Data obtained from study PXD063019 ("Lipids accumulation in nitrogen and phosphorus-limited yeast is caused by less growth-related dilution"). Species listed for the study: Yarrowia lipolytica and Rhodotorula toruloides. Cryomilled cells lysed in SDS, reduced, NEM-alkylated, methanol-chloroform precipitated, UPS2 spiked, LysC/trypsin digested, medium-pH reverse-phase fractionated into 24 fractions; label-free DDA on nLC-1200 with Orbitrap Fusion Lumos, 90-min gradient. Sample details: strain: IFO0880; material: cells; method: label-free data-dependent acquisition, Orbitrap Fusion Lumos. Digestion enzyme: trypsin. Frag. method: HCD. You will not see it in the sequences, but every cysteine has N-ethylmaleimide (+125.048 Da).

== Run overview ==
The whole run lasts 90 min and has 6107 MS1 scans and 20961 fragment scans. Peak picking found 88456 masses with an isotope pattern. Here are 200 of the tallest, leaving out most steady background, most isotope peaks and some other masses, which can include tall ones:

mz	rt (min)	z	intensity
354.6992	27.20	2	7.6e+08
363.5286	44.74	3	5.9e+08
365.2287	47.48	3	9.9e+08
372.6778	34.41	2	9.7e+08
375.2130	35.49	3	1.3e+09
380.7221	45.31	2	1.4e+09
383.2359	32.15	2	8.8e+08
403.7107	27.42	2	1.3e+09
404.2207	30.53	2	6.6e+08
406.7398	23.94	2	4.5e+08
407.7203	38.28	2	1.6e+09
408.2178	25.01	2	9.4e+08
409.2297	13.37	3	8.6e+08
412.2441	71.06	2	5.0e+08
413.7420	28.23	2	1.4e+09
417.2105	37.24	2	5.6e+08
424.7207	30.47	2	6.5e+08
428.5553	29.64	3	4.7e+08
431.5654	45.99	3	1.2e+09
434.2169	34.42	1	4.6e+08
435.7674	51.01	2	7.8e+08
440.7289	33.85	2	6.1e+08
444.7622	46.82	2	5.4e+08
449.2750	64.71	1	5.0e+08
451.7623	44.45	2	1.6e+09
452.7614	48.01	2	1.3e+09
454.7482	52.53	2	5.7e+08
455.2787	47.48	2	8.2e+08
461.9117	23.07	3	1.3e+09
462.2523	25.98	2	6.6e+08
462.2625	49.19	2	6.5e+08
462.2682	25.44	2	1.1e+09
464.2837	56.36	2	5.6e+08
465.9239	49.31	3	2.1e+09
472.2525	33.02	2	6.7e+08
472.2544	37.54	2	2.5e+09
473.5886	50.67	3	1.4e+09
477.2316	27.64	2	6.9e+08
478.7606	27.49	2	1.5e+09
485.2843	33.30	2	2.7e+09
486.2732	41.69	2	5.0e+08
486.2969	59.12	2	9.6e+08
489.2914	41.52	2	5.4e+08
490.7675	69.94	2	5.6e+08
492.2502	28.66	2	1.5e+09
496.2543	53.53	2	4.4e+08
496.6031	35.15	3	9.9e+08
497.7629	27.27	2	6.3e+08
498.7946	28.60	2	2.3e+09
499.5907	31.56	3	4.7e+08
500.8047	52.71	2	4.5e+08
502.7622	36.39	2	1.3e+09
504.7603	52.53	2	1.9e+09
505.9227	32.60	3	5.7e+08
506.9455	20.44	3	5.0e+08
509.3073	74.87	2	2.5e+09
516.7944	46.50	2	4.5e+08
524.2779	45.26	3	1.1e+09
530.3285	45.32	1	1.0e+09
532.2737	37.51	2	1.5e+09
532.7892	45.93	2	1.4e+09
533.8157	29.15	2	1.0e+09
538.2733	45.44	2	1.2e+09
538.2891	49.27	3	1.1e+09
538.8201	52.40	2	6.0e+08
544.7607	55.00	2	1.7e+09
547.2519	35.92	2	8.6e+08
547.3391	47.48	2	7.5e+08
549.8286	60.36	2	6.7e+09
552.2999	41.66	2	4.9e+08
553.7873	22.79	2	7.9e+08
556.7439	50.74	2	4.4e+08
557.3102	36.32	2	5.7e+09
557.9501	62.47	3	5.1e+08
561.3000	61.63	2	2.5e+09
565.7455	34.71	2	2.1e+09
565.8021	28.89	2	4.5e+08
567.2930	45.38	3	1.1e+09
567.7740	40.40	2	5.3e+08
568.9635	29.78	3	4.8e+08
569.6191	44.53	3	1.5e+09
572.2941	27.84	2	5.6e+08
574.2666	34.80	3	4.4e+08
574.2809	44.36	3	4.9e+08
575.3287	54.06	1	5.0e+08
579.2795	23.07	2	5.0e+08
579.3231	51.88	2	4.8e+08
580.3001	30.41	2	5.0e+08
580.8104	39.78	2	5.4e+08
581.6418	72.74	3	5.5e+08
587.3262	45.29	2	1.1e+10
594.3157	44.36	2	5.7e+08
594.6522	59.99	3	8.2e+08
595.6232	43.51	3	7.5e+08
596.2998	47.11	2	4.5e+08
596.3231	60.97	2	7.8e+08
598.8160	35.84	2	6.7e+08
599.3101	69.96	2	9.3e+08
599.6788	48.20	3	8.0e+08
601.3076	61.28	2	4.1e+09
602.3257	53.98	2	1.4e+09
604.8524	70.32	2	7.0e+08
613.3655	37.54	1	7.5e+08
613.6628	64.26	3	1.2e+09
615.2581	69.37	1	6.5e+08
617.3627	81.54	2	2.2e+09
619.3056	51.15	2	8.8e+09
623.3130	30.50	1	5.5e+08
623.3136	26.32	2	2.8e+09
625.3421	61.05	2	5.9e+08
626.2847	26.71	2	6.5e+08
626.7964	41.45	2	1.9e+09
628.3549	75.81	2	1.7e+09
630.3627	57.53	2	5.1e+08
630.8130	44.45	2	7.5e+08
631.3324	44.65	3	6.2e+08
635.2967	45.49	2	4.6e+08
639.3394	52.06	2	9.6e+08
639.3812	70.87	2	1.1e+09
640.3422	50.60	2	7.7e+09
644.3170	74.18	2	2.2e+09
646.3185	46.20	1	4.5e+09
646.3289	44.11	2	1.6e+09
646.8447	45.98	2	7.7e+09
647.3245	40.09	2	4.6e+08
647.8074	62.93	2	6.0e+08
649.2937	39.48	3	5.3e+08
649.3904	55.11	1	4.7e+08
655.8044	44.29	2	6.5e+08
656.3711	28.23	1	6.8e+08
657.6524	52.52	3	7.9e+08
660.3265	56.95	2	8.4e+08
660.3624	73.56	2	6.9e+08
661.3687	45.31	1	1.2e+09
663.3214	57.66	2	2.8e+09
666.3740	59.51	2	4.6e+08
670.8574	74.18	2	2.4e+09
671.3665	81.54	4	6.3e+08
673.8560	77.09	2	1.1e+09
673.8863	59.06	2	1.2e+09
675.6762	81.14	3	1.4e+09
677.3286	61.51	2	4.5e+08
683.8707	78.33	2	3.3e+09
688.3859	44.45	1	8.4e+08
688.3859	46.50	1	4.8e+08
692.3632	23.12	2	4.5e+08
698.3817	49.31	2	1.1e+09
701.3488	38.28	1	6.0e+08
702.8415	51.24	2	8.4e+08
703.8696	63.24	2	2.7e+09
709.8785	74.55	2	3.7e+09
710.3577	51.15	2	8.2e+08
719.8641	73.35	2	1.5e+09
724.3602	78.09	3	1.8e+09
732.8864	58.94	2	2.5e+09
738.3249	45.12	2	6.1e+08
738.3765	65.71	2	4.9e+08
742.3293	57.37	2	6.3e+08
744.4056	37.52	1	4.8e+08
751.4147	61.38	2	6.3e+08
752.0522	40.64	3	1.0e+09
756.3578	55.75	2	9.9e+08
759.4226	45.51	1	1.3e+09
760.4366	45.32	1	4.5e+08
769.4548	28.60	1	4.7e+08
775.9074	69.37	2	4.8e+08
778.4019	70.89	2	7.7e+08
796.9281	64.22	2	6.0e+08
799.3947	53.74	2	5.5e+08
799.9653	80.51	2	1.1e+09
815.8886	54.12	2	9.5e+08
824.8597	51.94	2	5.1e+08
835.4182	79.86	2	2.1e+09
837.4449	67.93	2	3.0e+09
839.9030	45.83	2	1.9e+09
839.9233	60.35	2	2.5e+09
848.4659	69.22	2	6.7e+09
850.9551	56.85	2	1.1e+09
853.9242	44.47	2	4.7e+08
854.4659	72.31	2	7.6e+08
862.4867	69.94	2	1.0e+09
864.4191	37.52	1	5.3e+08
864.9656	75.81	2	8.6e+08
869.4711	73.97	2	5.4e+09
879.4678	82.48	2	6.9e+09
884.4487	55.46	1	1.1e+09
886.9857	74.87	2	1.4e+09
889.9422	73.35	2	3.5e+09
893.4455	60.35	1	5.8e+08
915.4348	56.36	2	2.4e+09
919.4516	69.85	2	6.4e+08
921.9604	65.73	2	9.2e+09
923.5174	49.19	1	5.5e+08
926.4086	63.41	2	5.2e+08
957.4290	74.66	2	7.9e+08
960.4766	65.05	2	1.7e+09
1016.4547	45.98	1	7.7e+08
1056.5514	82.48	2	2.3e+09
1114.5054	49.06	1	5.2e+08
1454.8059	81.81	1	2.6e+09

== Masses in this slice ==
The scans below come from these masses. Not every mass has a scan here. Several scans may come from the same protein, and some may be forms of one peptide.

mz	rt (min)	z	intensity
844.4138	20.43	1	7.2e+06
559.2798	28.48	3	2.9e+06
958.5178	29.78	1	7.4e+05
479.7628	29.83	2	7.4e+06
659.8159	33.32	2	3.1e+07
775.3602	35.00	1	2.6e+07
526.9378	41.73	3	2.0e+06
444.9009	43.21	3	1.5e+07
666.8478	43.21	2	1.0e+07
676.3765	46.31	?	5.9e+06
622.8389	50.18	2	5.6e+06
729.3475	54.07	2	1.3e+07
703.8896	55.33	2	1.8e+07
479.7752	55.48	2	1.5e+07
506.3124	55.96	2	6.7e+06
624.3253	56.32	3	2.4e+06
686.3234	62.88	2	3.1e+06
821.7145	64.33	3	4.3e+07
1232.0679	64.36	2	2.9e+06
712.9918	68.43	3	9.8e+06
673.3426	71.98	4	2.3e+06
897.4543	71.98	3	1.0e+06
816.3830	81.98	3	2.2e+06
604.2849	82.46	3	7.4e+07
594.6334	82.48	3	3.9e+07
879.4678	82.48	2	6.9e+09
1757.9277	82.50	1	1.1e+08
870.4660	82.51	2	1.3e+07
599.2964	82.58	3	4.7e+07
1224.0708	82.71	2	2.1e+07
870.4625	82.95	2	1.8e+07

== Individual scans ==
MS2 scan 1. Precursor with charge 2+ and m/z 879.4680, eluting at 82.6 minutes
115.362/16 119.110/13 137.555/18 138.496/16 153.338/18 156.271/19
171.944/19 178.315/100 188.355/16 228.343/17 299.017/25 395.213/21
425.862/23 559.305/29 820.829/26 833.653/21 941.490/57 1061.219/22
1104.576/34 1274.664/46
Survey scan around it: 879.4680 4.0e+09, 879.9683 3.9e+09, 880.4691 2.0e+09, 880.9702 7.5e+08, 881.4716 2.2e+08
Ion assignments: [(559.305, "y5"), (941.490, "y9"), (1104.576, "y10"), (1274.664, "y12")]
Best hit: GIAELGIYPAVDPLDSK
Confidence: 90%
From: ATP synthase subunit beta (RHTO0S_15e02234g, A0A061BL56)

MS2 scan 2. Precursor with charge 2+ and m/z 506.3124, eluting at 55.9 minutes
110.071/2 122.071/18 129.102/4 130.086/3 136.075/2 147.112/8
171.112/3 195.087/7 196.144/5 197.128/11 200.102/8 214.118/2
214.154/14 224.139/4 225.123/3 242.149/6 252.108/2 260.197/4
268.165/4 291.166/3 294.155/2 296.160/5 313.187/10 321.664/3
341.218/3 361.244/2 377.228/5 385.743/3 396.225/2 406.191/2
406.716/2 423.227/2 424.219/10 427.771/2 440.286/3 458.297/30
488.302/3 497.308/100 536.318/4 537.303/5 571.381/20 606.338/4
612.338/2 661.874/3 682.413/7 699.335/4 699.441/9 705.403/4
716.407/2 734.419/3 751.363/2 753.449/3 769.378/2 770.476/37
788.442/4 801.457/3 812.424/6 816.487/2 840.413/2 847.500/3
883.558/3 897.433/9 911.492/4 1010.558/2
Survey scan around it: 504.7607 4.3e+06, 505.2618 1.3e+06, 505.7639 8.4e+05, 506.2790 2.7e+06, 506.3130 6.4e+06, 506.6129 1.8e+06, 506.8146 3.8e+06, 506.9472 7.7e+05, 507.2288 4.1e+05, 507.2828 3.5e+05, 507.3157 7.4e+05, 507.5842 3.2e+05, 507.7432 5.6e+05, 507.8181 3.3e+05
Ion assignments: [(147.112, "y1"), (260.197, "y2"), (361.244, "y3"), (458.297, "y4"), (571.381, "y5"), (699.441, "y6"), (770.476, "y7"), (385.743, "y7 2+"), (883.558, "y8"), (242.149, "b2"), (313.187, "b3"), (129.102, "y1-H2O"), (130.086, "y1-NH3"), (440.286, "y4-H2O"), (682.413, "y6-NH3"), (341.218, "y6-H2O 2+"), (753.449, "y7-NH3"), (377.228, "y7-NH3 2+"), (224.139, "b2-H2O"), (225.123, "b2-NH3"), (296.160, "b3-NH3"), (424.219, "b4-NH3"), (536.318, "b5-H2O"), (537.303, "b5-NH3"), (734.419, "b7-H2O"), (847.500, "b8-H2O"), (214.154, "a2"), (497.308, "p-H2O 2+"), (200.102, "int. AQ")]
Best hit: QLAQLPTLK
Confidence: 99%
From: Midasin (FGENESH: predicted gene_6.433, A0A0K3CGH4)
Likely interfering peptide: GHVNVVVIGHVDSGK [z=3] - b2 195.087, y3 291.166, b3 294.155, y4 406.191, b6 606.338, b7 705.403, y8 812.424, y9 911.492, y10 1010.558

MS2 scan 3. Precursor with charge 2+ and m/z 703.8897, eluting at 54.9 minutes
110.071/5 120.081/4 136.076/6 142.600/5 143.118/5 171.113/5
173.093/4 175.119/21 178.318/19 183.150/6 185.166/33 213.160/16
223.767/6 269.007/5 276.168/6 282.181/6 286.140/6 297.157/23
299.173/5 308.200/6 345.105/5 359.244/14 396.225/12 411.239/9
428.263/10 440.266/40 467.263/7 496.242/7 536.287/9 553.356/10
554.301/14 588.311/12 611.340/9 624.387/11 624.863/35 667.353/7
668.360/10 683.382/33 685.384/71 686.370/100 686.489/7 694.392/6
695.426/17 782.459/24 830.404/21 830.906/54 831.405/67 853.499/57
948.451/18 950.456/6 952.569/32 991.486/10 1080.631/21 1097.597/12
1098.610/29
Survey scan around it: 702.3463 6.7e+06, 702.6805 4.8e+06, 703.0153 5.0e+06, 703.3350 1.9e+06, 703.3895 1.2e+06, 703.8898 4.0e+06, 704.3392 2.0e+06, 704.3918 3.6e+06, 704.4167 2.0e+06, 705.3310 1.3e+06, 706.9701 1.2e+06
Ion assignments: [(440.266, "y4"), (553.356, "y5"), (624.387, "y6"), (695.426, "y7"), (782.459, "y8"), (853.499, "y9"), (952.569, "y10"), (1080.631, "y11"), (624.863, "y13 2+"), (554.301, "b6"), (536.287, "b6-H2O"), (297.157, "int. PAQ"), (299.173, "int. AQV"), (467.263, "int. PAQVA")]
Best hit: ASPAQVASAALPRPA
Confidence: 50%
Close rivals: ASPAQVASAAIPRPA, probability 50%
From: ATP synthase subunit beta (RHTO0S_15e02234g, A0A061BL56)

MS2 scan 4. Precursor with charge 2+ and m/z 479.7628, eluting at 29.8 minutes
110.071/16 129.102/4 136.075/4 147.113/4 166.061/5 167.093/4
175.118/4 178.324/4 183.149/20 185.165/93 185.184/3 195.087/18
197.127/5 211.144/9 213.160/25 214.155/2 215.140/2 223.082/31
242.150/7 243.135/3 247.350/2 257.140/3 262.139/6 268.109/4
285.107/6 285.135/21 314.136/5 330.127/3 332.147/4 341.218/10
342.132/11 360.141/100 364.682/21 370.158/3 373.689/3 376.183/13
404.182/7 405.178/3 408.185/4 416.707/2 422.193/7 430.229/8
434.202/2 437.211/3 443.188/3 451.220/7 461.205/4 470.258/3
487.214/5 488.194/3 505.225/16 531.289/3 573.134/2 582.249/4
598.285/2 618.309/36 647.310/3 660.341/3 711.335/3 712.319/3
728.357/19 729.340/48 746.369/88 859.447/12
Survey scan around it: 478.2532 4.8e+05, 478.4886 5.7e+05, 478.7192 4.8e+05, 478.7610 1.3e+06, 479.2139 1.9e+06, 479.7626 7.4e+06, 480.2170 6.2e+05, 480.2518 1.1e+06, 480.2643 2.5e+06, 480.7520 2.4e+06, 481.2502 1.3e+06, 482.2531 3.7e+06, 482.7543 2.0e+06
Ion assignments: [(147.113, "y1"), (262.139, "y2"), (376.183, "y3"), (505.225, "y4"), (618.309, "y5"), (746.369, "y6"), (373.689, "y6 2+"), (859.447, "y7"), (430.229, "y7 2+"), (213.160, "b2"), (341.218, "b3"), (129.102, "y1-H2O"), (487.214, "y4-H2O"), (488.194, "y4-NH3"), (728.357, "y6-H2O"), (729.340, "y6-NH3"), (364.682, "y6-H2O 2+"), (185.165, "a2"), (214.155, "int. IQ-CO"), (215.140, "int. LE-CO"), (242.150, "int. IQ"), (243.135, "int. LE")]
Best hit: VIQLENDK
Confidence: 99%
From: ATP synthase subunit beta (RHTO0S_15e02234g, A0A061BL56)

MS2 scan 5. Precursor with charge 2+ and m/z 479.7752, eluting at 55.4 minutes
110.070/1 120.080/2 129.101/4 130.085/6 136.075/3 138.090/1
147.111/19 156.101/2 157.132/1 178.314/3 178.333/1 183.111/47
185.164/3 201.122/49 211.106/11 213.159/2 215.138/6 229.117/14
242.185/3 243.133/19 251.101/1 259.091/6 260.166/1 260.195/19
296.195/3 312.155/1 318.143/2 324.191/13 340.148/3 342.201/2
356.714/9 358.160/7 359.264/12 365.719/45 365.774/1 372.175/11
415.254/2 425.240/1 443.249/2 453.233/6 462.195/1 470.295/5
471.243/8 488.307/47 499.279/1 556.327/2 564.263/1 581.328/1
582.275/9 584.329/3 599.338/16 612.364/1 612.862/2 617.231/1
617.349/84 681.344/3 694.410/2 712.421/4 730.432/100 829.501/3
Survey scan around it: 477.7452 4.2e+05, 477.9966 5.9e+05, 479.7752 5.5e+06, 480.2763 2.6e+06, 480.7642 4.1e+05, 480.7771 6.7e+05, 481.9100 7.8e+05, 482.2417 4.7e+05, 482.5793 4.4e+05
Ion assignments: [(147.111, "y1"), (260.195, "y2"), (359.264, "y3"), (488.307, "y4"), (617.349, "y5"), (730.432, "y6"), (365.719, "y6 2+"), (829.501, "y7"), (415.254, "y7 2+"), (229.117, "b2"), (342.201, "b3"), (471.243, "b4"), (129.101, "y1-H2O"), (130.085, "y1-NH3"), (242.185, "y2-H2O"), (470.295, "y4-H2O"), (599.338, "y5-H2O"), (712.421, "y6-H2O"), (356.714, "y6-H2O 2+"), (211.106, "b2-H2O"), (324.191, "b3-H2O"), (453.233, "b4-H2O"), (582.275, "b5-H2O"), (681.344, "b6-H2O"), (201.122, "a2"), (443.249, "a4"), (185.164, "int. VL-CO"), (213.159, "int. VL"), (215.138, "int. LE-CO"), (243.133, "int. LE"), (259.091, "int. EE"), (340.148, "int. EEV-H2O"), (358.160, "int. EEV"), (372.175, "int. LEE")]
Best hit: EVLEEVLK
Confidence: 50%
Close rivals: EVIEEVLK, probability 50%
From: Midasin (FGENESH: predicted gene_6.433, A0A0K3CGH4)

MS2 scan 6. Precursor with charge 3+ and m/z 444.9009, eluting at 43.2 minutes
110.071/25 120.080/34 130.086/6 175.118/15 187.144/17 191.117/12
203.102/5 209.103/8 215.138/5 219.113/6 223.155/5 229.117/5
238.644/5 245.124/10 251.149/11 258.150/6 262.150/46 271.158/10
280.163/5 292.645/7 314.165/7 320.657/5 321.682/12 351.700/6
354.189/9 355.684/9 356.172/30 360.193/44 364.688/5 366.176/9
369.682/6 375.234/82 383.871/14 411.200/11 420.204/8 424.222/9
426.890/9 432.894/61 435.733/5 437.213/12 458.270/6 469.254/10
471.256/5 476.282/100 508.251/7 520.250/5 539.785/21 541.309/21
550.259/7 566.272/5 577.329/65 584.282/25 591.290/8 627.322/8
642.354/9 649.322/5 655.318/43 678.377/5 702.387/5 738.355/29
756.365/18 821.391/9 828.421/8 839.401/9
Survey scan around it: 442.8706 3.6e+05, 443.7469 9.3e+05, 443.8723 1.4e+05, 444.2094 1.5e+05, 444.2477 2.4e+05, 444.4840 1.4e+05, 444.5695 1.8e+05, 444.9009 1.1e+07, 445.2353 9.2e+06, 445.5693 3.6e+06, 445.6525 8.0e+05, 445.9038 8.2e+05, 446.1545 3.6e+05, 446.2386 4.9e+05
Ion assignments: [(175.118, "y1"), (262.150, "y2"), (375.234, "y3"), (476.282, "y4"), (238.644, "y4 2+"), (577.329, "y5"), (678.377, "y6"), (219.113, "b2"), (356.172, "b3"), (469.254, "b4"), (584.282, "b5"), (292.645, "b5 2+"), (655.318, "b6"), (756.365, "b7"), (245.124, "y2-NH3"), (458.270, "y4-H2O"), (280.163, "y5-H2O 2+"), (566.272, "b5-H2O"), (738.355, "b7-H2O"), (369.682, "b7-H2O 2+"), (839.401, "b8-H2O"), (420.204, "b8-H2O 2+"), (191.117, "a2"), (627.322, "a6"), (187.144, "int. TL-CO"), (203.102, "int. TT"), (209.103, "int. AH"), (215.138, "int. TL"), (223.155, "int. HL-CO"), (229.117, "int. LD"), (251.149, "int. HL"), (366.176, "int. HLD"), (437.213, "int. AHLD"), (110.071, "imm(H)"), (120.080, "imm(F)")]
Best hit: FAHLDATTTLSR
Confidence: 99%
From: ATP synthase subunit beta (RHTO0S_15e02234g, A0A061BL56)

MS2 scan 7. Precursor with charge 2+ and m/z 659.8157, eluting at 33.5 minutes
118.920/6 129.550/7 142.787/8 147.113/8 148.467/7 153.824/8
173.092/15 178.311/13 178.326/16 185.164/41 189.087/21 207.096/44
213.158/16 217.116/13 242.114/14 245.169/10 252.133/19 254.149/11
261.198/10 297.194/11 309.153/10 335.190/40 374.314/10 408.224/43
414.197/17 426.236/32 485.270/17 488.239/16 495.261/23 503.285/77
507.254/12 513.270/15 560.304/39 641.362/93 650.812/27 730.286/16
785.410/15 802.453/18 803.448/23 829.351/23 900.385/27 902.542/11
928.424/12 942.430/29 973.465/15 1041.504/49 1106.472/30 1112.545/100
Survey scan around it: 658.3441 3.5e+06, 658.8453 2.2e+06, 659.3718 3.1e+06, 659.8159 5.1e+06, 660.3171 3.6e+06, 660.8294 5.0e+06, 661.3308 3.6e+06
Ion assignments: [(207.096, "y2"), (1106.472, "y10"), (213.158, "b2"), (942.430, "b8"), (1041.504, "b9"), (1112.545, "b10"), (189.087, "y2-H2O"), (185.164, "a2"), (650.812, "p-H2O 2+"), (414.197, "int. VGQE")]
Best hit: IVGQEHYDVATS
Confidence: 65%
Close rivals: another sequence or form, probability 35%
From: ATP synthase subunit beta (RHTO0S_15e02234g, A0A061BL56), if the peptide is right

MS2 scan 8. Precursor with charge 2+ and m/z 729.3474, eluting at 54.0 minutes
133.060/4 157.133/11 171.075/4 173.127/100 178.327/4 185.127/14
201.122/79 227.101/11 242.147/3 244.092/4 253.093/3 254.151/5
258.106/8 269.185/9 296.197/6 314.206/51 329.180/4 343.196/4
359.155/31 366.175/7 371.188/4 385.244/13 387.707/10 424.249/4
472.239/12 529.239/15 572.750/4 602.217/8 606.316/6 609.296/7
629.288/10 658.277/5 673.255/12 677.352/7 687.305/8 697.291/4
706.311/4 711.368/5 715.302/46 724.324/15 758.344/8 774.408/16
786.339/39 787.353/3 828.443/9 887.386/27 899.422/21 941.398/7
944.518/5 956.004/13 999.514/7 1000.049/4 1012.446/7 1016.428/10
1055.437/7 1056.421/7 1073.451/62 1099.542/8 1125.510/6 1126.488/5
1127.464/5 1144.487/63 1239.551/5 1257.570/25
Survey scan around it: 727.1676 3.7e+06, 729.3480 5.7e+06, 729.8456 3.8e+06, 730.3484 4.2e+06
Ion assignments: [(133.060, "y1"), (359.155, "y3"), (472.239, "y4"), (609.296, "y5"), (724.324, "y6"), (887.386, "y7"), (1016.428, "y8"), (1073.451, "y9"), (1144.487, "y10"), (572.750, "y10 2+"), (1257.570, "y11"), (629.288, "y11 2+"), (201.122, "b2"), (314.206, "b3"), (385.244, "b4"), (1099.542, "b10"), (244.092, "y2-H2O"), (706.311, "y6-H2O"), (1055.437, "y9-H2O"), (1056.421, "y9-NH3"), (1127.464, "y10-NH3"), (1239.551, "y11-H2O"), (296.197, "b3-H2O"), (424.249, "b5-H2O"), (173.127, "a2"), (157.133, "int. LA-CO"), (185.127, "int. LA"), (227.101, "int. PE"), (242.147, "int. LAG"), (253.093, "int. DH"), (258.106, "int. AGE"), (366.175, "int. DHL"), (371.188, "int. LAGE"), (529.239, "int. YDHL")]
Best hit: SILAGEYDHLPEN
Confidence: 99%
From: ATP synthase subunit beta (RHTO0S_15e02234g, A0A061BL56)

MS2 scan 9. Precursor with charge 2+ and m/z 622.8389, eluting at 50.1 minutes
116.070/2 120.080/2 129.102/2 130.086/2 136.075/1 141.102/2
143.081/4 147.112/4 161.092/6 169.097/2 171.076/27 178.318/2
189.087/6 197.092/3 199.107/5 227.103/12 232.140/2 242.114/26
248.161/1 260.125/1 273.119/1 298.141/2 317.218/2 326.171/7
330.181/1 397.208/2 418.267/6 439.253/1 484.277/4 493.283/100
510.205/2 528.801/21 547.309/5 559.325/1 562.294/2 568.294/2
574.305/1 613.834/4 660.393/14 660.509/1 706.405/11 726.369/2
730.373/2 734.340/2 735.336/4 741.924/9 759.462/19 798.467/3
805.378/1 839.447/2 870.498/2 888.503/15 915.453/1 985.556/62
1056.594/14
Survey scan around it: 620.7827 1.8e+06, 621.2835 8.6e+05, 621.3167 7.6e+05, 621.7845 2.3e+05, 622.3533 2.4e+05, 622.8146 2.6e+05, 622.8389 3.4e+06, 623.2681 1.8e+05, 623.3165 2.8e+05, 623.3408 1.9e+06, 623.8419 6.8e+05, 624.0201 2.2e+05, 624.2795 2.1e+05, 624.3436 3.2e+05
Ion assignments: [(147.112, "y1"), (317.218, "y3"), (418.267, "y4"), (547.309, "y5"), (660.393, "y6"), (759.462, "y7"), (888.503, "y8"), (985.556, "y9"), (493.283, "y9 2+"), (1056.594, "y10"), (528.801, "y10 2+"), (189.087, "b2"), (260.125, "b3"), (129.102, "y1-H2O"), (130.086, "y1-NH3"), (870.498, "y8-H2O"), (484.277, "y9-H2O 2+"), (171.076, "b2-H2O"), (242.114, "b3-H2O"), (161.092, "a2"), (613.834, "p-H2O 2+"), (141.102, "int. AP-CO"), (169.097, "int. AP"), (199.107, "int. PE-CO"), (227.103, "int. PE"), (298.141, "int. APE"), (326.171, "int. PEV"), (397.208, "int. APEV"), (439.253, "int. PEVL"), (568.294, "int. PEVLE")]
Best hit: STAPEVLETGIK
Confidence: 99%
From: ATP synthase subunit beta (RHTO0S_15e02234g, A0A061BL56)

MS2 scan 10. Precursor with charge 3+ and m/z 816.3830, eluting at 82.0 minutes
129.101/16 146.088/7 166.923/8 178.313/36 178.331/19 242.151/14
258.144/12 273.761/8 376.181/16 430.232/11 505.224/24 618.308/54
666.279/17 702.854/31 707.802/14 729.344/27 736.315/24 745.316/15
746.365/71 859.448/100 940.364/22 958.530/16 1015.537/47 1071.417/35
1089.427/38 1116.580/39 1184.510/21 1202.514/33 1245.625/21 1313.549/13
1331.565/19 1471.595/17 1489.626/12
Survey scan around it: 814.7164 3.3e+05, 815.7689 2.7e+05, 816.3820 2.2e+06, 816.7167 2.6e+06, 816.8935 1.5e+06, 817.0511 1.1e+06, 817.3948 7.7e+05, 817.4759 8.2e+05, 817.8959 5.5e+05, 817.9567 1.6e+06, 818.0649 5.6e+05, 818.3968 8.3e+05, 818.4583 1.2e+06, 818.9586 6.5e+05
Against scan 4, the neutral mass is about 1488.62 Da heavier. Recurring here: scan 4's y3, y4, y5, y6, y7 and y7 2+.
Ion assignments: [(376.181, "y3"), (505.224, "y4"), (618.308, "y5"), (746.365, "y6"), (859.448, "y7"), (430.232, "y7 2+"), (1015.537, "y9"), (1116.580, "y10"), (1245.625, "y11"), (1089.427, "b9"), (1202.514, "b10"), (1331.565, "b11"), (666.279, "b11 2+"), (1489.626, "b13"), (745.316, "b13 2+"), (129.101, "y1-H2O"), (729.344, "y6-NH3"), (1071.417, "b9-H2O"), (1184.510, "b10-H2O"), (1313.549, "b11-H2O"), (707.802, "b12-H2O 2+"), (736.315, "b13-H2O 2+"), (242.151, "int. IQ"), (258.144, "int. TGV")]
Best hit: EGNDLYHEMIETGVIQLENDK
Confidence: 99%
From: ATP synthase subunit beta (RHTO0S_15e02234g, A0A061BL56)

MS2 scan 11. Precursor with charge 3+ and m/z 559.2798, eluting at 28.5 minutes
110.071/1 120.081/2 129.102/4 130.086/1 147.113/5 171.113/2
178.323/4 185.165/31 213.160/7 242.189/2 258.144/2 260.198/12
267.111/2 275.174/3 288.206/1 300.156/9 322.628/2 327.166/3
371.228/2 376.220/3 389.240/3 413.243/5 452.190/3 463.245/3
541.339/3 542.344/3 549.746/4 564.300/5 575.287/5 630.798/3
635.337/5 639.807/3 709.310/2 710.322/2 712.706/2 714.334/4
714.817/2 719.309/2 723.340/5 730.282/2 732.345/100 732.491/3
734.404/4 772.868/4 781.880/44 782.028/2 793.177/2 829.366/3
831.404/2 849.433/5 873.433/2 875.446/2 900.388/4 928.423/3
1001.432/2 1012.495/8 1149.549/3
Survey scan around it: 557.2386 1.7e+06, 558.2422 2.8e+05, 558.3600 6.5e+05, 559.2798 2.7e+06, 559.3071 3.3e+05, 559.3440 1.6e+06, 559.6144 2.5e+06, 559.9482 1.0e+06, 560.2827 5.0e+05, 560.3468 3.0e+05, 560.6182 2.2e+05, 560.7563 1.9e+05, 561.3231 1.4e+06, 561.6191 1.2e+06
Ion assignments: [(147.113, "y1"), (275.174, "y2"), (376.220, "y3"), (463.245, "y4"), (564.300, "y5"), (635.337, "y6"), (734.404, "y7"), (849.433, "y8"), (1012.495, "y9"), (1149.549, "y10"), (575.287, "y10 2+"), (639.807, "y11 2+"), (732.345, "y13 2+"), (781.880, "y14 2+"), (213.160, "b2"), (129.102, "y1-H2O"), (130.086, "y1-NH3"), (258.144, "y2-NH3"), (630.798, "y11-H2O 2+"), (723.340, "y13-H2O 2+"), (772.868, "y14-H2O 2+"), (185.165, "a2"), (242.189, "a3"), (171.113, "int. VA"), (267.111, "int. EH"), (452.190, "int. GQEH"), (110.071, "imm(H)")]
Best hit: IVGQEHYDVATSTQK
Confidence: 99%
From: ATP synthase subunit beta (RHTO0S_15e02234g, A0A061BL56)

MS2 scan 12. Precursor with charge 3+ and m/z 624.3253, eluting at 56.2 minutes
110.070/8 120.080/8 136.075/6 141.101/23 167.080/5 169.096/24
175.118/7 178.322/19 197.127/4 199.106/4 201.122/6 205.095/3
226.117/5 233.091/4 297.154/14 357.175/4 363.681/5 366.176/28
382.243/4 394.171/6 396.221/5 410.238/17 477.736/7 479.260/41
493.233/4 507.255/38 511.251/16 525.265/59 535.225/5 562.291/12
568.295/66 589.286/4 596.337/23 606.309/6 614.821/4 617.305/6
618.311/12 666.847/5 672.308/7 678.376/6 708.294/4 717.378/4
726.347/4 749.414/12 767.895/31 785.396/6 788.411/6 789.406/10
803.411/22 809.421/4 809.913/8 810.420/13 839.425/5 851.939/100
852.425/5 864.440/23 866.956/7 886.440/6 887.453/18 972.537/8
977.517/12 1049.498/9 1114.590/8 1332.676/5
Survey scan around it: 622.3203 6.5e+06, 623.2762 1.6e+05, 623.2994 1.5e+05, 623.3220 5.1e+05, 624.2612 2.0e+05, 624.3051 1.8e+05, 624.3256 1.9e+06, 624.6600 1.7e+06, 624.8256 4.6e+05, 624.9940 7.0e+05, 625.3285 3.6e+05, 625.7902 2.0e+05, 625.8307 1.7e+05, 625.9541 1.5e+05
Ion assignments: [(175.118, "y1"), (678.376, "y6"), (749.414, "y7"), (864.440, "y8"), (977.517, "y9"), (1114.590, "y10"), (1332.676, "y12"), (666.847, "y12 2+"), (717.378, "y13 2+"), (767.895, "y14 2+"), (803.411, "y15 2+"), (851.939, "y16 2+"), (568.295, "y16 3+"), (887.453, "y17 2+"), (169.096, "b2"), (141.101, "a2"), (366.176, "int. HLD"), (110.070, "imm(H)"), (120.080, "imm(F)")]
Best hit: PAPATTFAHLDATTTLSR
Confidence: 99%
From: ATP synthase subunit beta (RHTO0S_15e02234g, A0A061BL56)

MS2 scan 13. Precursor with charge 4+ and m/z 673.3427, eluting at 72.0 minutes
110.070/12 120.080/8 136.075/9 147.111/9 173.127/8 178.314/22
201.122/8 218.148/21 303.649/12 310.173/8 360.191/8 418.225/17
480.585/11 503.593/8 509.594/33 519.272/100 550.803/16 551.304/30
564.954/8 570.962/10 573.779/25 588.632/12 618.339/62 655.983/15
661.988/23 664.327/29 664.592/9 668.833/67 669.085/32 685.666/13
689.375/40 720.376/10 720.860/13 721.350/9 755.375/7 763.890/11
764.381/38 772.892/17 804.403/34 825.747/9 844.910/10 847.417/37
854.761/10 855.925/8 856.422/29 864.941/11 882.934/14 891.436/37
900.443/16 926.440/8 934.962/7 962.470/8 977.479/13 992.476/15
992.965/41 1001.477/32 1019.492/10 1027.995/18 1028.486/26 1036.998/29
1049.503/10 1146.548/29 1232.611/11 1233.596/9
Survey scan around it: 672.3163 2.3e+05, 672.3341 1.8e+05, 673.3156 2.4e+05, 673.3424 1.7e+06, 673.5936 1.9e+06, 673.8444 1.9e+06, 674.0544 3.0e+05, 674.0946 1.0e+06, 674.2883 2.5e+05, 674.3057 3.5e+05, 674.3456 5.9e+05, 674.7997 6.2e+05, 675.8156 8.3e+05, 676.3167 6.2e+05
Ion assignments: [(147.111, "y1"), (218.148, "y2"), (418.225, "y4"), (519.272, "y5"), (618.339, "y6"), (689.375, "y7"), (804.403, "y8"), (891.436, "y9"), (962.470, "y10"), (1049.503, "y11"), (1146.548, "y12"), (573.779, "y12 2+"), (1233.596, "y13"), (721.350, "y15 2+"), (977.479, "y19 2+"), (764.381, "y22 3+"), (825.747, "y24 3+"), (854.761, "y25 3+"), (772.892, "b14 2+"), (864.941, "b16 2+"), (900.443, "b17 2+"), (1001.477, "b19 2+"), (1036.998, "b20 2+"), (201.122, "y2-NH3"), (303.649, "b6-H2O 2+"), (360.191, "b7-H2O 2+"), (1019.492, "b9-H2O"), (720.376, "b13-H2O 2+"), (720.860, "b13-NH3 2+"), (763.890, "b14-H2O 2+"), (855.925, "b16-H2O 2+"), (856.422, "b16-NH3 2+"), (934.962, "b18-H2O 2+"), (992.476, "b19-H2O 2+"), (992.965, "b19-NH3 2+"), (1027.995, "b20-H2O 2+"), (1028.486, "b20-NH3 2+"), (668.833, "p-H2O 4+"), (669.085, "p-NH3 4+"), (110.070, "imm(H)")]
Best hit: QSAISHLWNLVHASPSASDAVTAEAK
Confidence: 99%
From: Midasin (FGENESH: predicted gene_6.433, A0A0K3CGH4)

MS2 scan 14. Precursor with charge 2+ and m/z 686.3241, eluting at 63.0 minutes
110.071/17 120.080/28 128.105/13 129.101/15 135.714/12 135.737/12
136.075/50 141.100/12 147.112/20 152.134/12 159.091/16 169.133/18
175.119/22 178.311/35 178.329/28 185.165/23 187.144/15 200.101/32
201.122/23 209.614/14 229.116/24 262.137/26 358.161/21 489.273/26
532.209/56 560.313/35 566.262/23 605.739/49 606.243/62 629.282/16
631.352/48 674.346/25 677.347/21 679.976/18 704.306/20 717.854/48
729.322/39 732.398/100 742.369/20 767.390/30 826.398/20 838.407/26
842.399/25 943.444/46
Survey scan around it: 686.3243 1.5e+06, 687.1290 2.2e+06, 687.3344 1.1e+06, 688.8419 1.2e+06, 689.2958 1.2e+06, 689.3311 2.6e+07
Ion assignments: [(175.119, "y1"), (566.262, "y4"), (729.322, "y5"), (842.399, "y6"), (943.444, "y7"), (229.116, "b2"), (358.161, "b3"), (201.122, "a2"), (120.080, "imm(F)"), (136.075, "imm(Y)")]
Best hit: LDEATLYDFER
Confidence: 95%
From: Midasin (FGENESH: predicted gene_6.433, A0A0K3CGH4)
Likely interfering peptide: DDDTNHHIDFITAASNLR [z=3] - y4 489.273, y5 560.313, y6 631.352, y7 732.398

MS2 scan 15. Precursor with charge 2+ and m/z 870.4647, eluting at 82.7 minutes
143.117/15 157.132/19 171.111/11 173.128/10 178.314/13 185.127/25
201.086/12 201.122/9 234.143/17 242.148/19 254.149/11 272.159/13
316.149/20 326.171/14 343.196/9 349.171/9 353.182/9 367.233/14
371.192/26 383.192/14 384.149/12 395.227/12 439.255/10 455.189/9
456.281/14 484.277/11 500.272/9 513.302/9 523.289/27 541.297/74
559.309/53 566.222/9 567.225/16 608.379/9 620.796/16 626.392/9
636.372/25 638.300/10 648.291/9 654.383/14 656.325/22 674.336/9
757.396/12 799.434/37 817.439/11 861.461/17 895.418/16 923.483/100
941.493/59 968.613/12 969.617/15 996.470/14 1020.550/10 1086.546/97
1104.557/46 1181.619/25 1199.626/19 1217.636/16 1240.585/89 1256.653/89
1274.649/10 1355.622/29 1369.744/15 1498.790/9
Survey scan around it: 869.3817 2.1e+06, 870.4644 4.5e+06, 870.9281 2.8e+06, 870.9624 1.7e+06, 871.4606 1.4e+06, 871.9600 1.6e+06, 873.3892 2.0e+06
Ion assignments: no ion series assigned
Best hit: no peptide assigned

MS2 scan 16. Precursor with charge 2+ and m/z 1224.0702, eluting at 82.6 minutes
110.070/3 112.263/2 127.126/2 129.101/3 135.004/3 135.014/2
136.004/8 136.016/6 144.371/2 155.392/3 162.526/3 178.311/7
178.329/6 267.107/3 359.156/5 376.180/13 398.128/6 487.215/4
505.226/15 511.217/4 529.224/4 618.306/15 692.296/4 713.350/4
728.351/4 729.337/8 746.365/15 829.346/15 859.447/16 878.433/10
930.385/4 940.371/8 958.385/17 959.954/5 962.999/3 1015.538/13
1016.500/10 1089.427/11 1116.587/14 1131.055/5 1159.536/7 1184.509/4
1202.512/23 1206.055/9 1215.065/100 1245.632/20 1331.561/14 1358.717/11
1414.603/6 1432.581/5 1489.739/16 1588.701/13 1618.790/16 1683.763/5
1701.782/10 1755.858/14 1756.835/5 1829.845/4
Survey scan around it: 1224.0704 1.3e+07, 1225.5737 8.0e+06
Same neutral mass as scan 10, in a different charge state. Recurring here: scan 10's y3, y4, y5, y6, y7, y9, y10 and y11.
Ion assignments: [(376.180, "y3"), (505.226, "y4"), (618.306, "y5"), (746.365, "y6"), (859.447, "y7"), (1015.538, "y9"), (1116.587, "y10"), (1245.632, "y11"), (1358.717, "y12"), (1489.739, "y13"), (1618.790, "y14"), (1755.858, "y15"), (878.433, "y15 2+"), (959.954, "y16 2+"), (1016.500, "y17 2+"), (1131.055, "y19 2+"), (1159.536, "y20 2+"), (529.224, "b5"), (692.296, "b6"), (829.346, "b7"), (958.385, "b8"), (1089.427, "b9"), (1202.512, "b10"), (1331.561, "b11"), (1432.581, "b12"), (1588.701, "b14"), (1701.782, "b15"), (1829.845, "b16"), (129.101, "y1-H2O"), (359.156, "y3-NH3"), (487.215, "y4-H2O"), (728.351, "y6-H2O"), (729.337, "y6-NH3"), (398.128, "b4-H2O"), (511.217, "b5-H2O"), (940.371, "b8-H2O"), (1184.509, "b10-H2O"), (1414.603, "b12-H2O"), (1683.763, "b15-H2O"), (1215.065, "p-H2O 2+"), (267.107, "int. HE"), (110.070, "imm(H)")]
Best hit: EGNDLYHEMIETGVIQLENDK
Confidence: 99%
From: ATP synthase subunit beta (RHTO0S_15e02234g, A0A061BL56)

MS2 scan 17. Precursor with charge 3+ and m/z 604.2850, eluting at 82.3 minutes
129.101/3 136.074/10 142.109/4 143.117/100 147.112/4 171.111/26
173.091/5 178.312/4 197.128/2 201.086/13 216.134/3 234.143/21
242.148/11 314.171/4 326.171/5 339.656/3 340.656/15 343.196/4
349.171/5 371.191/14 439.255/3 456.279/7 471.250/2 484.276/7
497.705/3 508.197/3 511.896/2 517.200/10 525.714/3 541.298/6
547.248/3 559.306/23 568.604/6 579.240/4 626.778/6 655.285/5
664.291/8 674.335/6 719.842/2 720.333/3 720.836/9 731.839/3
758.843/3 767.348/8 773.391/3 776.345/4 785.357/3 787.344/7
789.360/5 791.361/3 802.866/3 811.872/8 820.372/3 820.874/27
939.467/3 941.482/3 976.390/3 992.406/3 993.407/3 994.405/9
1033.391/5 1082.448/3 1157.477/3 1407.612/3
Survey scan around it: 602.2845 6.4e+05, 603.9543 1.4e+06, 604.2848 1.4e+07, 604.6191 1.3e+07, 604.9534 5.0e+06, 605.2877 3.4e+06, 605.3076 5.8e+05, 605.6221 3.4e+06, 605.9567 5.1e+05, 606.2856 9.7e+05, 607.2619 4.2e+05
Ion assignments: no ion series assigned
Best hit: not identified

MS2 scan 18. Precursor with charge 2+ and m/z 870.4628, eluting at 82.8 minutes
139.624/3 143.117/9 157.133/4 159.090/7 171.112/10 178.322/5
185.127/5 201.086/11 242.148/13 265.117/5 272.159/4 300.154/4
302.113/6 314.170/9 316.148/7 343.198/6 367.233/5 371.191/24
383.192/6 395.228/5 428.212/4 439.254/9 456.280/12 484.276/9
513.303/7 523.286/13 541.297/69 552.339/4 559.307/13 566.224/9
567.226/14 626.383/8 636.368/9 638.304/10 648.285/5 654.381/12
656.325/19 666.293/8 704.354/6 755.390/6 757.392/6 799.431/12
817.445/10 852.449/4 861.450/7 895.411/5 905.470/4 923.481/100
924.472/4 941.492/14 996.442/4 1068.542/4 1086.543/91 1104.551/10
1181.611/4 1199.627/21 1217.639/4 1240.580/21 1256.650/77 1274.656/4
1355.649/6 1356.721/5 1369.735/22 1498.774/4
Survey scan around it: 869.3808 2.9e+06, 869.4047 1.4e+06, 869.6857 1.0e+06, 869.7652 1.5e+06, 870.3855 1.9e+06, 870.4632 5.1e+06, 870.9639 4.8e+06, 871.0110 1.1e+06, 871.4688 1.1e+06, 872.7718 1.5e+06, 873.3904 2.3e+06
Ion assignments: no ion series assigned
Best hit: not identified

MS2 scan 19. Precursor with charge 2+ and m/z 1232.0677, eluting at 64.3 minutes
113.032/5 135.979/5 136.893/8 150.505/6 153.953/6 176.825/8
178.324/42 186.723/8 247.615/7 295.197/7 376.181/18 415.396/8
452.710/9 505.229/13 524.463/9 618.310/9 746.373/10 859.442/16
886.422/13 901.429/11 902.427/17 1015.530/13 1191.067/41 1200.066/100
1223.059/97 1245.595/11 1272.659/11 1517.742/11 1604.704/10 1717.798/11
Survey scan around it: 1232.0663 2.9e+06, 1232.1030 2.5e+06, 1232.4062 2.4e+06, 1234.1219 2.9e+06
Against scan 10, this peptide measures about 15.99 Da heavier. Recurring here: that scan's y3, y4, y5, y6, y7 and y9.
Ion assignments: [(376.181, "y3"), (505.229, "y4"), (618.310, "y5"), (746.373, "y6"), (859.442, "y7"), (1015.530, "y9"), (886.422, "y15 2+"), (1604.704, "b14"), (1717.798, "b15"), (1200.066, "p-CH4SO 2+"), (1223.059, "p-H2O 2+")]
Best hit: EGNDLYHEM(ox)IETGVIQLENDK
Confidence: 90%
From: ATP synthase subunit beta (RHTO0S_15e02234g, A0A061BL56)

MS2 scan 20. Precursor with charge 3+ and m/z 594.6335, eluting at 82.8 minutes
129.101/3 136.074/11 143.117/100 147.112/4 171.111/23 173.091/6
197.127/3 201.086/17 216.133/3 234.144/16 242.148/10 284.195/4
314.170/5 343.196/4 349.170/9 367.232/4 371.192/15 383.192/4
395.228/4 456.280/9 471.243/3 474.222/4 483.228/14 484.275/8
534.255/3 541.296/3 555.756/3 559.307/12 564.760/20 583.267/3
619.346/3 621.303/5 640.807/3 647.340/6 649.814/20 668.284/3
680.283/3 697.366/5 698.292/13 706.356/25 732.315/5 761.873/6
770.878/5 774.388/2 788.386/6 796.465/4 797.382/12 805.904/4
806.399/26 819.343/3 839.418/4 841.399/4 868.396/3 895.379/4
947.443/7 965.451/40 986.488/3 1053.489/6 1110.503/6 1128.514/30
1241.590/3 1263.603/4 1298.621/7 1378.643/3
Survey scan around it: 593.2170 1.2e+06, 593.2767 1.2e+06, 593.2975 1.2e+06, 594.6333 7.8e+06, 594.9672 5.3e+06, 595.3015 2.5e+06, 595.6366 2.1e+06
Relative to scan 1, the neutral mass is about 23.96 Da heavier. Recurring here: scan 1's y5. Moved by the same mass: that scan's y9 to 965.451, y10 to 1128.514, y12 to 1298.621.
Ion assignments: [(147.112, "y1"), (234.144, "y2"), (349.170, "y3"), (559.307, "y5"), (698.292, "y6"), (868.396, "y8"), (965.451, "y9"), (483.228, "y9 2+"), (1128.514, "y10"), (564.760, "y10 2+"), (1241.590, "y11"), (621.303, "y11 2+"), (1298.621, "y12"), (649.814, "y12 2+"), (706.356, "y13 2+"), (770.878, "y14 2+"), (806.399, "y15 2+"), (171.111, "b2"), (242.148, "b3"), (371.192, "b4"), (484.275, "b5"), (541.296, "b6"), (129.101, "y1-H2O"), (216.133, "y2-H2O"), (680.283, "y6-H2O"), (947.443, "y9-H2O"), (474.222, "y9-H2O 2+"), (1110.503, "y10-H2O"), (555.756, "y10-H2O 2+"), (640.807, "y12-H2O 2+"), (761.873, "y14-H2O 2+"), (797.382, "y15-H2O 2+"), (143.117, "a2"), (343.196, "a4"), (456.280, "a5"), (173.091, "int. AE-CO"), (201.086, "int. AE"), (284.195, "int. LGI"), (314.170, "int. IAE"), (136.074, "imm(Y)")]
Best hit: GIAELGIYPAVDPLDSK plus an aluminium ion in place of three protons (+23.958 Da), site not determined
Confidence: 90%
From: ATP synthase subunit beta (RHTO0S_15e02234g, A0A061BL56)

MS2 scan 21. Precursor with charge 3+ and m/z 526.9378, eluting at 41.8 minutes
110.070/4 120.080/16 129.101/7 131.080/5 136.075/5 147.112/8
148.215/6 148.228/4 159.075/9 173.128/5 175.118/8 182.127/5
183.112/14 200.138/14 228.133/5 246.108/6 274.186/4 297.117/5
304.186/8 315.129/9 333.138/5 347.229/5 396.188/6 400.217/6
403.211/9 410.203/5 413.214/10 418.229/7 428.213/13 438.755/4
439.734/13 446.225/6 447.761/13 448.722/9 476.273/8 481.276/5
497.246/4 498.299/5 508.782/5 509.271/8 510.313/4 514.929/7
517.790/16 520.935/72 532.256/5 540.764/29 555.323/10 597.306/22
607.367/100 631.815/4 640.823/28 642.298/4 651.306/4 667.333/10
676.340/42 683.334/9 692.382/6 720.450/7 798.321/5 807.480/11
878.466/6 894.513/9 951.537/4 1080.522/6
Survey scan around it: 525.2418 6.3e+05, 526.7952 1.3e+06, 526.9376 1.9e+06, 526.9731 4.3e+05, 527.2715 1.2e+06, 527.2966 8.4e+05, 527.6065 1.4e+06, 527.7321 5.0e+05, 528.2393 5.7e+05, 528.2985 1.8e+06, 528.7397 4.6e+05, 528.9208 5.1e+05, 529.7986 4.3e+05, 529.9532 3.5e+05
Ion assignments: [(147.112, "y1"), (347.229, "y3"), (555.323, "y5"), (692.382, "y6"), (878.466, "y7"), (439.734, "y7 2+"), (497.246, "y8 2+"), (1080.522, "y9"), (540.764, "y9 2+"), (597.306, "y10 2+"), (640.823, "y11 2+"), (676.340, "y12 2+"), (228.133, "b2"), (129.101, "y1-H2O"), (532.256, "y9-NH3 2+"), (631.815, "y11-H2O 2+"), (667.333, "y12-H2O 2+"), (481.276, "b5-H2O"), (683.334, "b7-H2O"), (651.306, "b12-H2O 2+"), (200.138, "a2"), (520.935, "p-H2O 3+"), (131.080, "int. AS-CO"), (159.075, "int. AS"), (110.070, "imm(H)")]
Best hit: QVASLSDWHHASLK
Confidence: 99%
From: Midasin (FGENESH: predicted gene_6.433, A0A0K3CGH4)

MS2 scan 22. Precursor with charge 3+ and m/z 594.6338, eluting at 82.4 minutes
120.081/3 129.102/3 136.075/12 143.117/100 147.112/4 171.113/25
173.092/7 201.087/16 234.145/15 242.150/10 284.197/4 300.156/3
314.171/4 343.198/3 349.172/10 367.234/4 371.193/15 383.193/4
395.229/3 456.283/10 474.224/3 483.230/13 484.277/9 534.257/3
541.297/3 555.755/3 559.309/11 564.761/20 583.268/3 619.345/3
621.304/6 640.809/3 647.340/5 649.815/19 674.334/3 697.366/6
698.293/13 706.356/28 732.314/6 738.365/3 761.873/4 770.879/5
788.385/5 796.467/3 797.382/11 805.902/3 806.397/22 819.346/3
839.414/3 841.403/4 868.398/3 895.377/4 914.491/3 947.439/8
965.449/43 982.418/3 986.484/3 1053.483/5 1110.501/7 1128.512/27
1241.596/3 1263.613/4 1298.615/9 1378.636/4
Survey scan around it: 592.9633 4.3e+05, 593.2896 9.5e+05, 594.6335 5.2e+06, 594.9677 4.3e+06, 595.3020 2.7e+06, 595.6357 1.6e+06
The same precursor as scan 20 and at about the same time. The peaks in common include that scan's y10 2+, y11, y11 2+, y12, y12 2+, y13 2+, y14 2+ and y15 2+.
Ion assignments: [(147.112, "y1"), (234.145, "y2"), (349.172, "y3"), (559.309, "y5"), (698.293, "y6"), (868.398, "y8"), (965.449, "y9"), (483.230, "y9 2+"), (1128.512, "y10"), (564.761, "y10 2+"), (1241.596, "y11"), (621.304, "y11 2+"), (1298.615, "y12"), (649.815, "y12 2+"), (706.356, "y13 2+"), (770.879, "y14 2+"), (806.397, "y15 2+"), (171.113, "b2"), (242.150, "b3"), (371.193, "b4"), (484.277, "b5"), (541.297, "b6"), (914.491, "b9"), (129.102, "y1-H2O"), (947.439, "y9-H2O"), (474.224, "y9-H2O 2+"), (1110.501, "y10-H2O"), (555.755, "y10-H2O 2+"), (640.809, "y12-H2O 2+"), (761.873, "y14-H2O 2+"), (143.117, "a2"), (343.198, "a4"), (456.283, "a5"), (173.092, "int. AE-CO"), (201.087, "int. AE"), (284.197, "int. LGI"), (300.156, "int. ELG"), (314.171, "int. IAE"), (136.075, "imm(Y)")]
Best hit: GIAELGIYPAVDPLDSK and an aluminium ion in place of three protons (+23.958 Da), position not fixed by the fragments
Confidence: 90%
From: ATP synthase subunit beta (RHTO0S_15e02234g, A0A061BL56)

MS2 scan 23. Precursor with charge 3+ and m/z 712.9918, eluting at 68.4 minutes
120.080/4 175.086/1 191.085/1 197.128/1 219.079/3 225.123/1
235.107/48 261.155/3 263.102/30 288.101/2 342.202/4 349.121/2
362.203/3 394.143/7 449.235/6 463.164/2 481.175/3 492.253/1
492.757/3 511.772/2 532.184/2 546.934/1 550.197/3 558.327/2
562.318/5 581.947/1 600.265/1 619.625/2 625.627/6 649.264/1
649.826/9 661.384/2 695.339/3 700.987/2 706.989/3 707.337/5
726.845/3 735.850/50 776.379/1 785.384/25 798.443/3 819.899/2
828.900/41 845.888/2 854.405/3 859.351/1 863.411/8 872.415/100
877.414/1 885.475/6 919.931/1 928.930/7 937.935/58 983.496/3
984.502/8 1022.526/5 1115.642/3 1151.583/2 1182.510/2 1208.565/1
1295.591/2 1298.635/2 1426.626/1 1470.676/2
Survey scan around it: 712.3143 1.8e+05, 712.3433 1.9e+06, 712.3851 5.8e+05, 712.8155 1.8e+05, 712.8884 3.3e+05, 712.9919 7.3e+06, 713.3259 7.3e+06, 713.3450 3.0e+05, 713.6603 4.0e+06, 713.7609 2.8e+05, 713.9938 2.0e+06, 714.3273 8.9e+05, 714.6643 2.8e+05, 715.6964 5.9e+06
Ion assignments: [(261.155, "y3"), (362.203, "y4"), (449.235, "y5"), (225.123, "y5 2+"), (562.318, "y6"), (661.384, "y7"), (798.443, "y8"), (885.475, "y9"), (1022.526, "y10"), (511.772, "y10 2+"), (1151.583, "y11"), (1298.635, "y12"), (649.826, "y12 2+"), (707.337, "y13 2+"), (735.850, "y14 2+"), (785.384, "y15 2+"), (828.900, "y16 2+"), (872.415, "y17 2+"), (581.947, "y17 3+"), (937.935, "y18 2+"), (625.627, "y18 3+"), (263.102, "b2"), (394.143, "b3"), (481.175, "b4"), (726.845, "y14-H2O 2+"), (776.379, "y15-H2O 2+"), (819.899, "y16-H2O 2+"), (863.411, "y17-H2O 2+"), (928.930, "y18-H2O 2+"), (463.164, "b4-H2O"), (550.197, "b5-H2O"), (649.264, "b6-H2O"), (235.107, "a2"), (706.989, "p-H2O 3+"), (191.085, "int. MS-CO"), (219.079, "int. MS"), (120.080, "imm(F)")]
Best hit: DFMSSVGDFEHSHVLSTGGK
Confidence: 99%
From: Midasin (FGENESH: predicted gene_6.433, A0A0K3CGH4)

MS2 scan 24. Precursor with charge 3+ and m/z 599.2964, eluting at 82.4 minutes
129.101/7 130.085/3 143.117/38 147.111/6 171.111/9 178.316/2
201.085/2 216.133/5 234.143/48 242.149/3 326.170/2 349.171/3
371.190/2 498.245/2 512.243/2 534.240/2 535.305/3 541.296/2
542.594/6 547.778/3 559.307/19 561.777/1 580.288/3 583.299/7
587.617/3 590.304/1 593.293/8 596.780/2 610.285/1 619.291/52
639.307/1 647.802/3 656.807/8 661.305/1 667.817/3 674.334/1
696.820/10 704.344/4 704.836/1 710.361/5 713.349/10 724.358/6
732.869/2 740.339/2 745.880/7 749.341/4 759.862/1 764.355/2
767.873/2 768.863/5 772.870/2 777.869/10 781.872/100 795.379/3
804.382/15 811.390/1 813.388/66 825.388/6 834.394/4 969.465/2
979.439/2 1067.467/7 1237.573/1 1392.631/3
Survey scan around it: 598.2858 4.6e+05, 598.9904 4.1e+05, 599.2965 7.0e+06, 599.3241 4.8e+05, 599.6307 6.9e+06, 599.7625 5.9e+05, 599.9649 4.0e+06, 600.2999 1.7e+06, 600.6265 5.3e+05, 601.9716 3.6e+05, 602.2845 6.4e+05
Against scan 22, this peptide measures about 13.99 Da heavier. Recurring here: that scan's b2, b3, b4, b6, y1, y2, y3 and y5. Moved by the same mass, divided by the ion's charge: scan 22's y9 to 979.439, y12 2+ to 656.807, y13 2+ to 713.349, y14 2+ to 777.869, y15 2+ to 813.388.
Ion assignments: [(147.111, "y1"), (234.143, "y2"), (349.171, "y3"), (559.307, "y5"), (979.439, "y9"), (656.807, "y12 2+"), (713.349, "y13 2+"), (777.869, "y14 2+"), (813.388, "y15 2+"), (542.594, "y15 3+"), (580.288, "y16 3+"), (171.111, "b2"), (242.149, "b3"), (371.190, "b4"), (541.296, "b6"), (1237.573, "b12"), (129.101, "y1-H2O"), (130.085, "y1-NH3"), (216.133, "y2-H2O"), (619.291, "y11-H2O 2+"), (647.802, "y12-H2O 2+"), (704.344, "y13-H2O 2+"), (704.836, "y13-NH3 2+"), (768.863, "y14-H2O 2+"), (804.382, "y15-H2O 2+"), (143.117, "a2"), (593.293, "p-H2O 3+"), (201.085, "int. AE"), (326.170, "int. PLD")]
Best hit: GIAELGIYPAVDPLDSK and a calcium ion in place of two protons (+37.947 Da), position not fixed by the fragments
Confidence: 90%
From: ATP synthase subunit beta (RHTO0S_15e02234g, A0A061BL56)

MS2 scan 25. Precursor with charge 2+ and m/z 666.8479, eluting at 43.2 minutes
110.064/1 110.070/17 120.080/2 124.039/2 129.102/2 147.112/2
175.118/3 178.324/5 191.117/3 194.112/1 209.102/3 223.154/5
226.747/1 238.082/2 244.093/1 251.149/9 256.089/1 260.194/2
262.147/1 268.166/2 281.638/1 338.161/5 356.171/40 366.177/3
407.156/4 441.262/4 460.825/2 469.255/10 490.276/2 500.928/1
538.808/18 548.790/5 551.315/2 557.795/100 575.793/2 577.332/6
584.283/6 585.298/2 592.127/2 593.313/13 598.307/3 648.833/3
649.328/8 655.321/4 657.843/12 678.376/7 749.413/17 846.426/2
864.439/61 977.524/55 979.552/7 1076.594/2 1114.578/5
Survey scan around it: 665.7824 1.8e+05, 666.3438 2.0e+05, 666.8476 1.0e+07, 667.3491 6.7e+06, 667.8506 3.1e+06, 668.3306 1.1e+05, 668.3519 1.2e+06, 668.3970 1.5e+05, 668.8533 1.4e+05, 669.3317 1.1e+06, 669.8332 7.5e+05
The same neutral mass as scan 6, in a different charge state and at about the same time. Shared peaks include scan 6's b3, b4, b5, b6, y1, y5 and y6.
Ion assignments: [(175.118, "y1"), (577.332, "y5"), (678.376, "y6"), (749.413, "y7"), (864.439, "y8"), (977.524, "y9"), (1114.578, "y10"), (557.795, "y10 2+"), (593.313, "y11 2+"), (356.171, "b3"), (469.255, "b4"), (584.283, "b5"), (655.321, "b6"), (846.426, "y8-H2O"), (548.790, "y10-H2O 2+"), (338.161, "b3-H2O"), (191.117, "a2"), (441.262, "a4"), (657.843, "p-H2O 2+"), (209.102, "int. AH"), (223.154, "int. HL-CO"), (251.149, "int. HL"), (366.177, "int. HLD"), (110.070, "imm(H)"), (120.080, "imm(F)")]
Best hit: FAHLDATTTLSR
Confidence: 99%
From: ATP synthase subunit beta (RHTO0S_15e02234g, A0A061BL56)

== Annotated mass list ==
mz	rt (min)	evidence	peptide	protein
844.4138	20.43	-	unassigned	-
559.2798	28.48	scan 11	IVGQEHYDVATSTQK	ATP synthase subunit beta (A0A061BL56)
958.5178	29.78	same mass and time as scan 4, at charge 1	VIQLENDK	ATP synthase subunit beta (A0A061BL56)
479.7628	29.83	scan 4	VIQLENDK	ATP synthase subunit beta (A0A061BL56)
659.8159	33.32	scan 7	IVGQEHYDVATS (uncertain)	ATP synthase subunit beta (A0A061BL56), if the peptide is right
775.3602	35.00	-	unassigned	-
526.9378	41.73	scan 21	QVASLSDWHHASLK	Midasin (A0A0K3CGH4)
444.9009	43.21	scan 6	FAHLDATTTLSR	ATP synthase subunit beta (A0A061BL56)
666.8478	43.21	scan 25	FAHLDATTTLSR	ATP synthase subunit beta (A0A061BL56)
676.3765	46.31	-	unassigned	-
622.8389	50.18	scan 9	STAPEVLETGIK	ATP synthase subunit beta (A0A061BL56)
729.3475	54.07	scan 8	SILAGEYDHLPEN	ATP synthase subunit beta (A0A061BL56)
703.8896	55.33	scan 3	ASPAQVASAALPRPA (I or L uncertain)	ATP synthase subunit beta (A0A061BL56)
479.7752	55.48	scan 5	EVLEEVLK (I or L uncertain)	Midasin (A0A0K3CGH4)
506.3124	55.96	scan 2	QLAQLPTLK	Midasin (A0A0K3CGH4)
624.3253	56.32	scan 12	PAPATTFAHLDATTTLSR	ATP synthase subunit beta (A0A061BL56)
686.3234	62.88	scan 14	LDEATLYDFER	Midasin (A0A0K3CGH4)
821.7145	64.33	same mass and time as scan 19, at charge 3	EGNDLYHEM(ox)IETGVIQLENDK	ATP synthase subunit beta (A0A061BL56)
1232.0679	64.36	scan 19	EGNDLYHEM(ox)IETGVIQLENDK	ATP synthase subunit beta (A0A061BL56)
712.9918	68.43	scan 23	DFMSSVGDFEHSHVLSTGGK	Midasin (A0A0K3CGH4)
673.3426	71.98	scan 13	QSAISHLWNLVHASPSASDAVTAEAK	Midasin (A0A0K3CGH4)
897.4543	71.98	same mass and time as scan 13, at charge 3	QSAISHLWNLVHASPSASDAVTAEAK	Midasin (A0A0K3CGH4)
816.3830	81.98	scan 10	EGNDLYHEMIETGVIQLENDK	ATP synthase subunit beta (A0A061BL56)
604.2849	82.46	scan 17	unassigned	-
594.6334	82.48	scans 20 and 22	GIAELGIYPAVDPLDSK, carrying an aluminium ion in place of three protons (+23.958 Da) at an undetermined site	ATP synthase subunit beta (A0A061BL56)
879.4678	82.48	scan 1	GIAELGIYPAVDPLDSK	ATP synthase subunit beta (A0A061BL56)
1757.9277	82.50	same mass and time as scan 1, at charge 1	GIAELGIYPAVDPLDSK	ATP synthase subunit beta (A0A061BL56)
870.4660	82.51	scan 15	unassigned	-
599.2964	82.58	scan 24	GIAELGIYPAVDPLDSK plus a calcium ion in place of two protons (+37.947 Da), site not determined	ATP synthase subunit beta (A0A061BL56)
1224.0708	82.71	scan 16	EGNDLYHEMIETGVIQLENDK	ATP synthase subunit beta (A0A061BL56)
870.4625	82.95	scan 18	unassigned	-

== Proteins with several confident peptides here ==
- Scans 1, 3, 4, 6, 8, 9, 10, 11, 12, 16, 19, 20, 22, 24 and 25: 9 peptides of ATP synthase subunit beta (RHTO0S_15e02234g, A0A061BL56). These scans cover residues 35-49, 185-196, 250-270, 378-412, 420-434 and 501-513 of its 539 residues. Scan 7 may belong here too.
- Scans 2, 5, 13, 14, 21 and 23: 6 peptides of Midasin (FGENESH: predicted gene_6.433, A0A0K3CGH4). These scans cover residues 496-521, 1052-1071, 1583-1590, 1593-1603, 4076-4084 and 4394-4407 of its 5355 residues.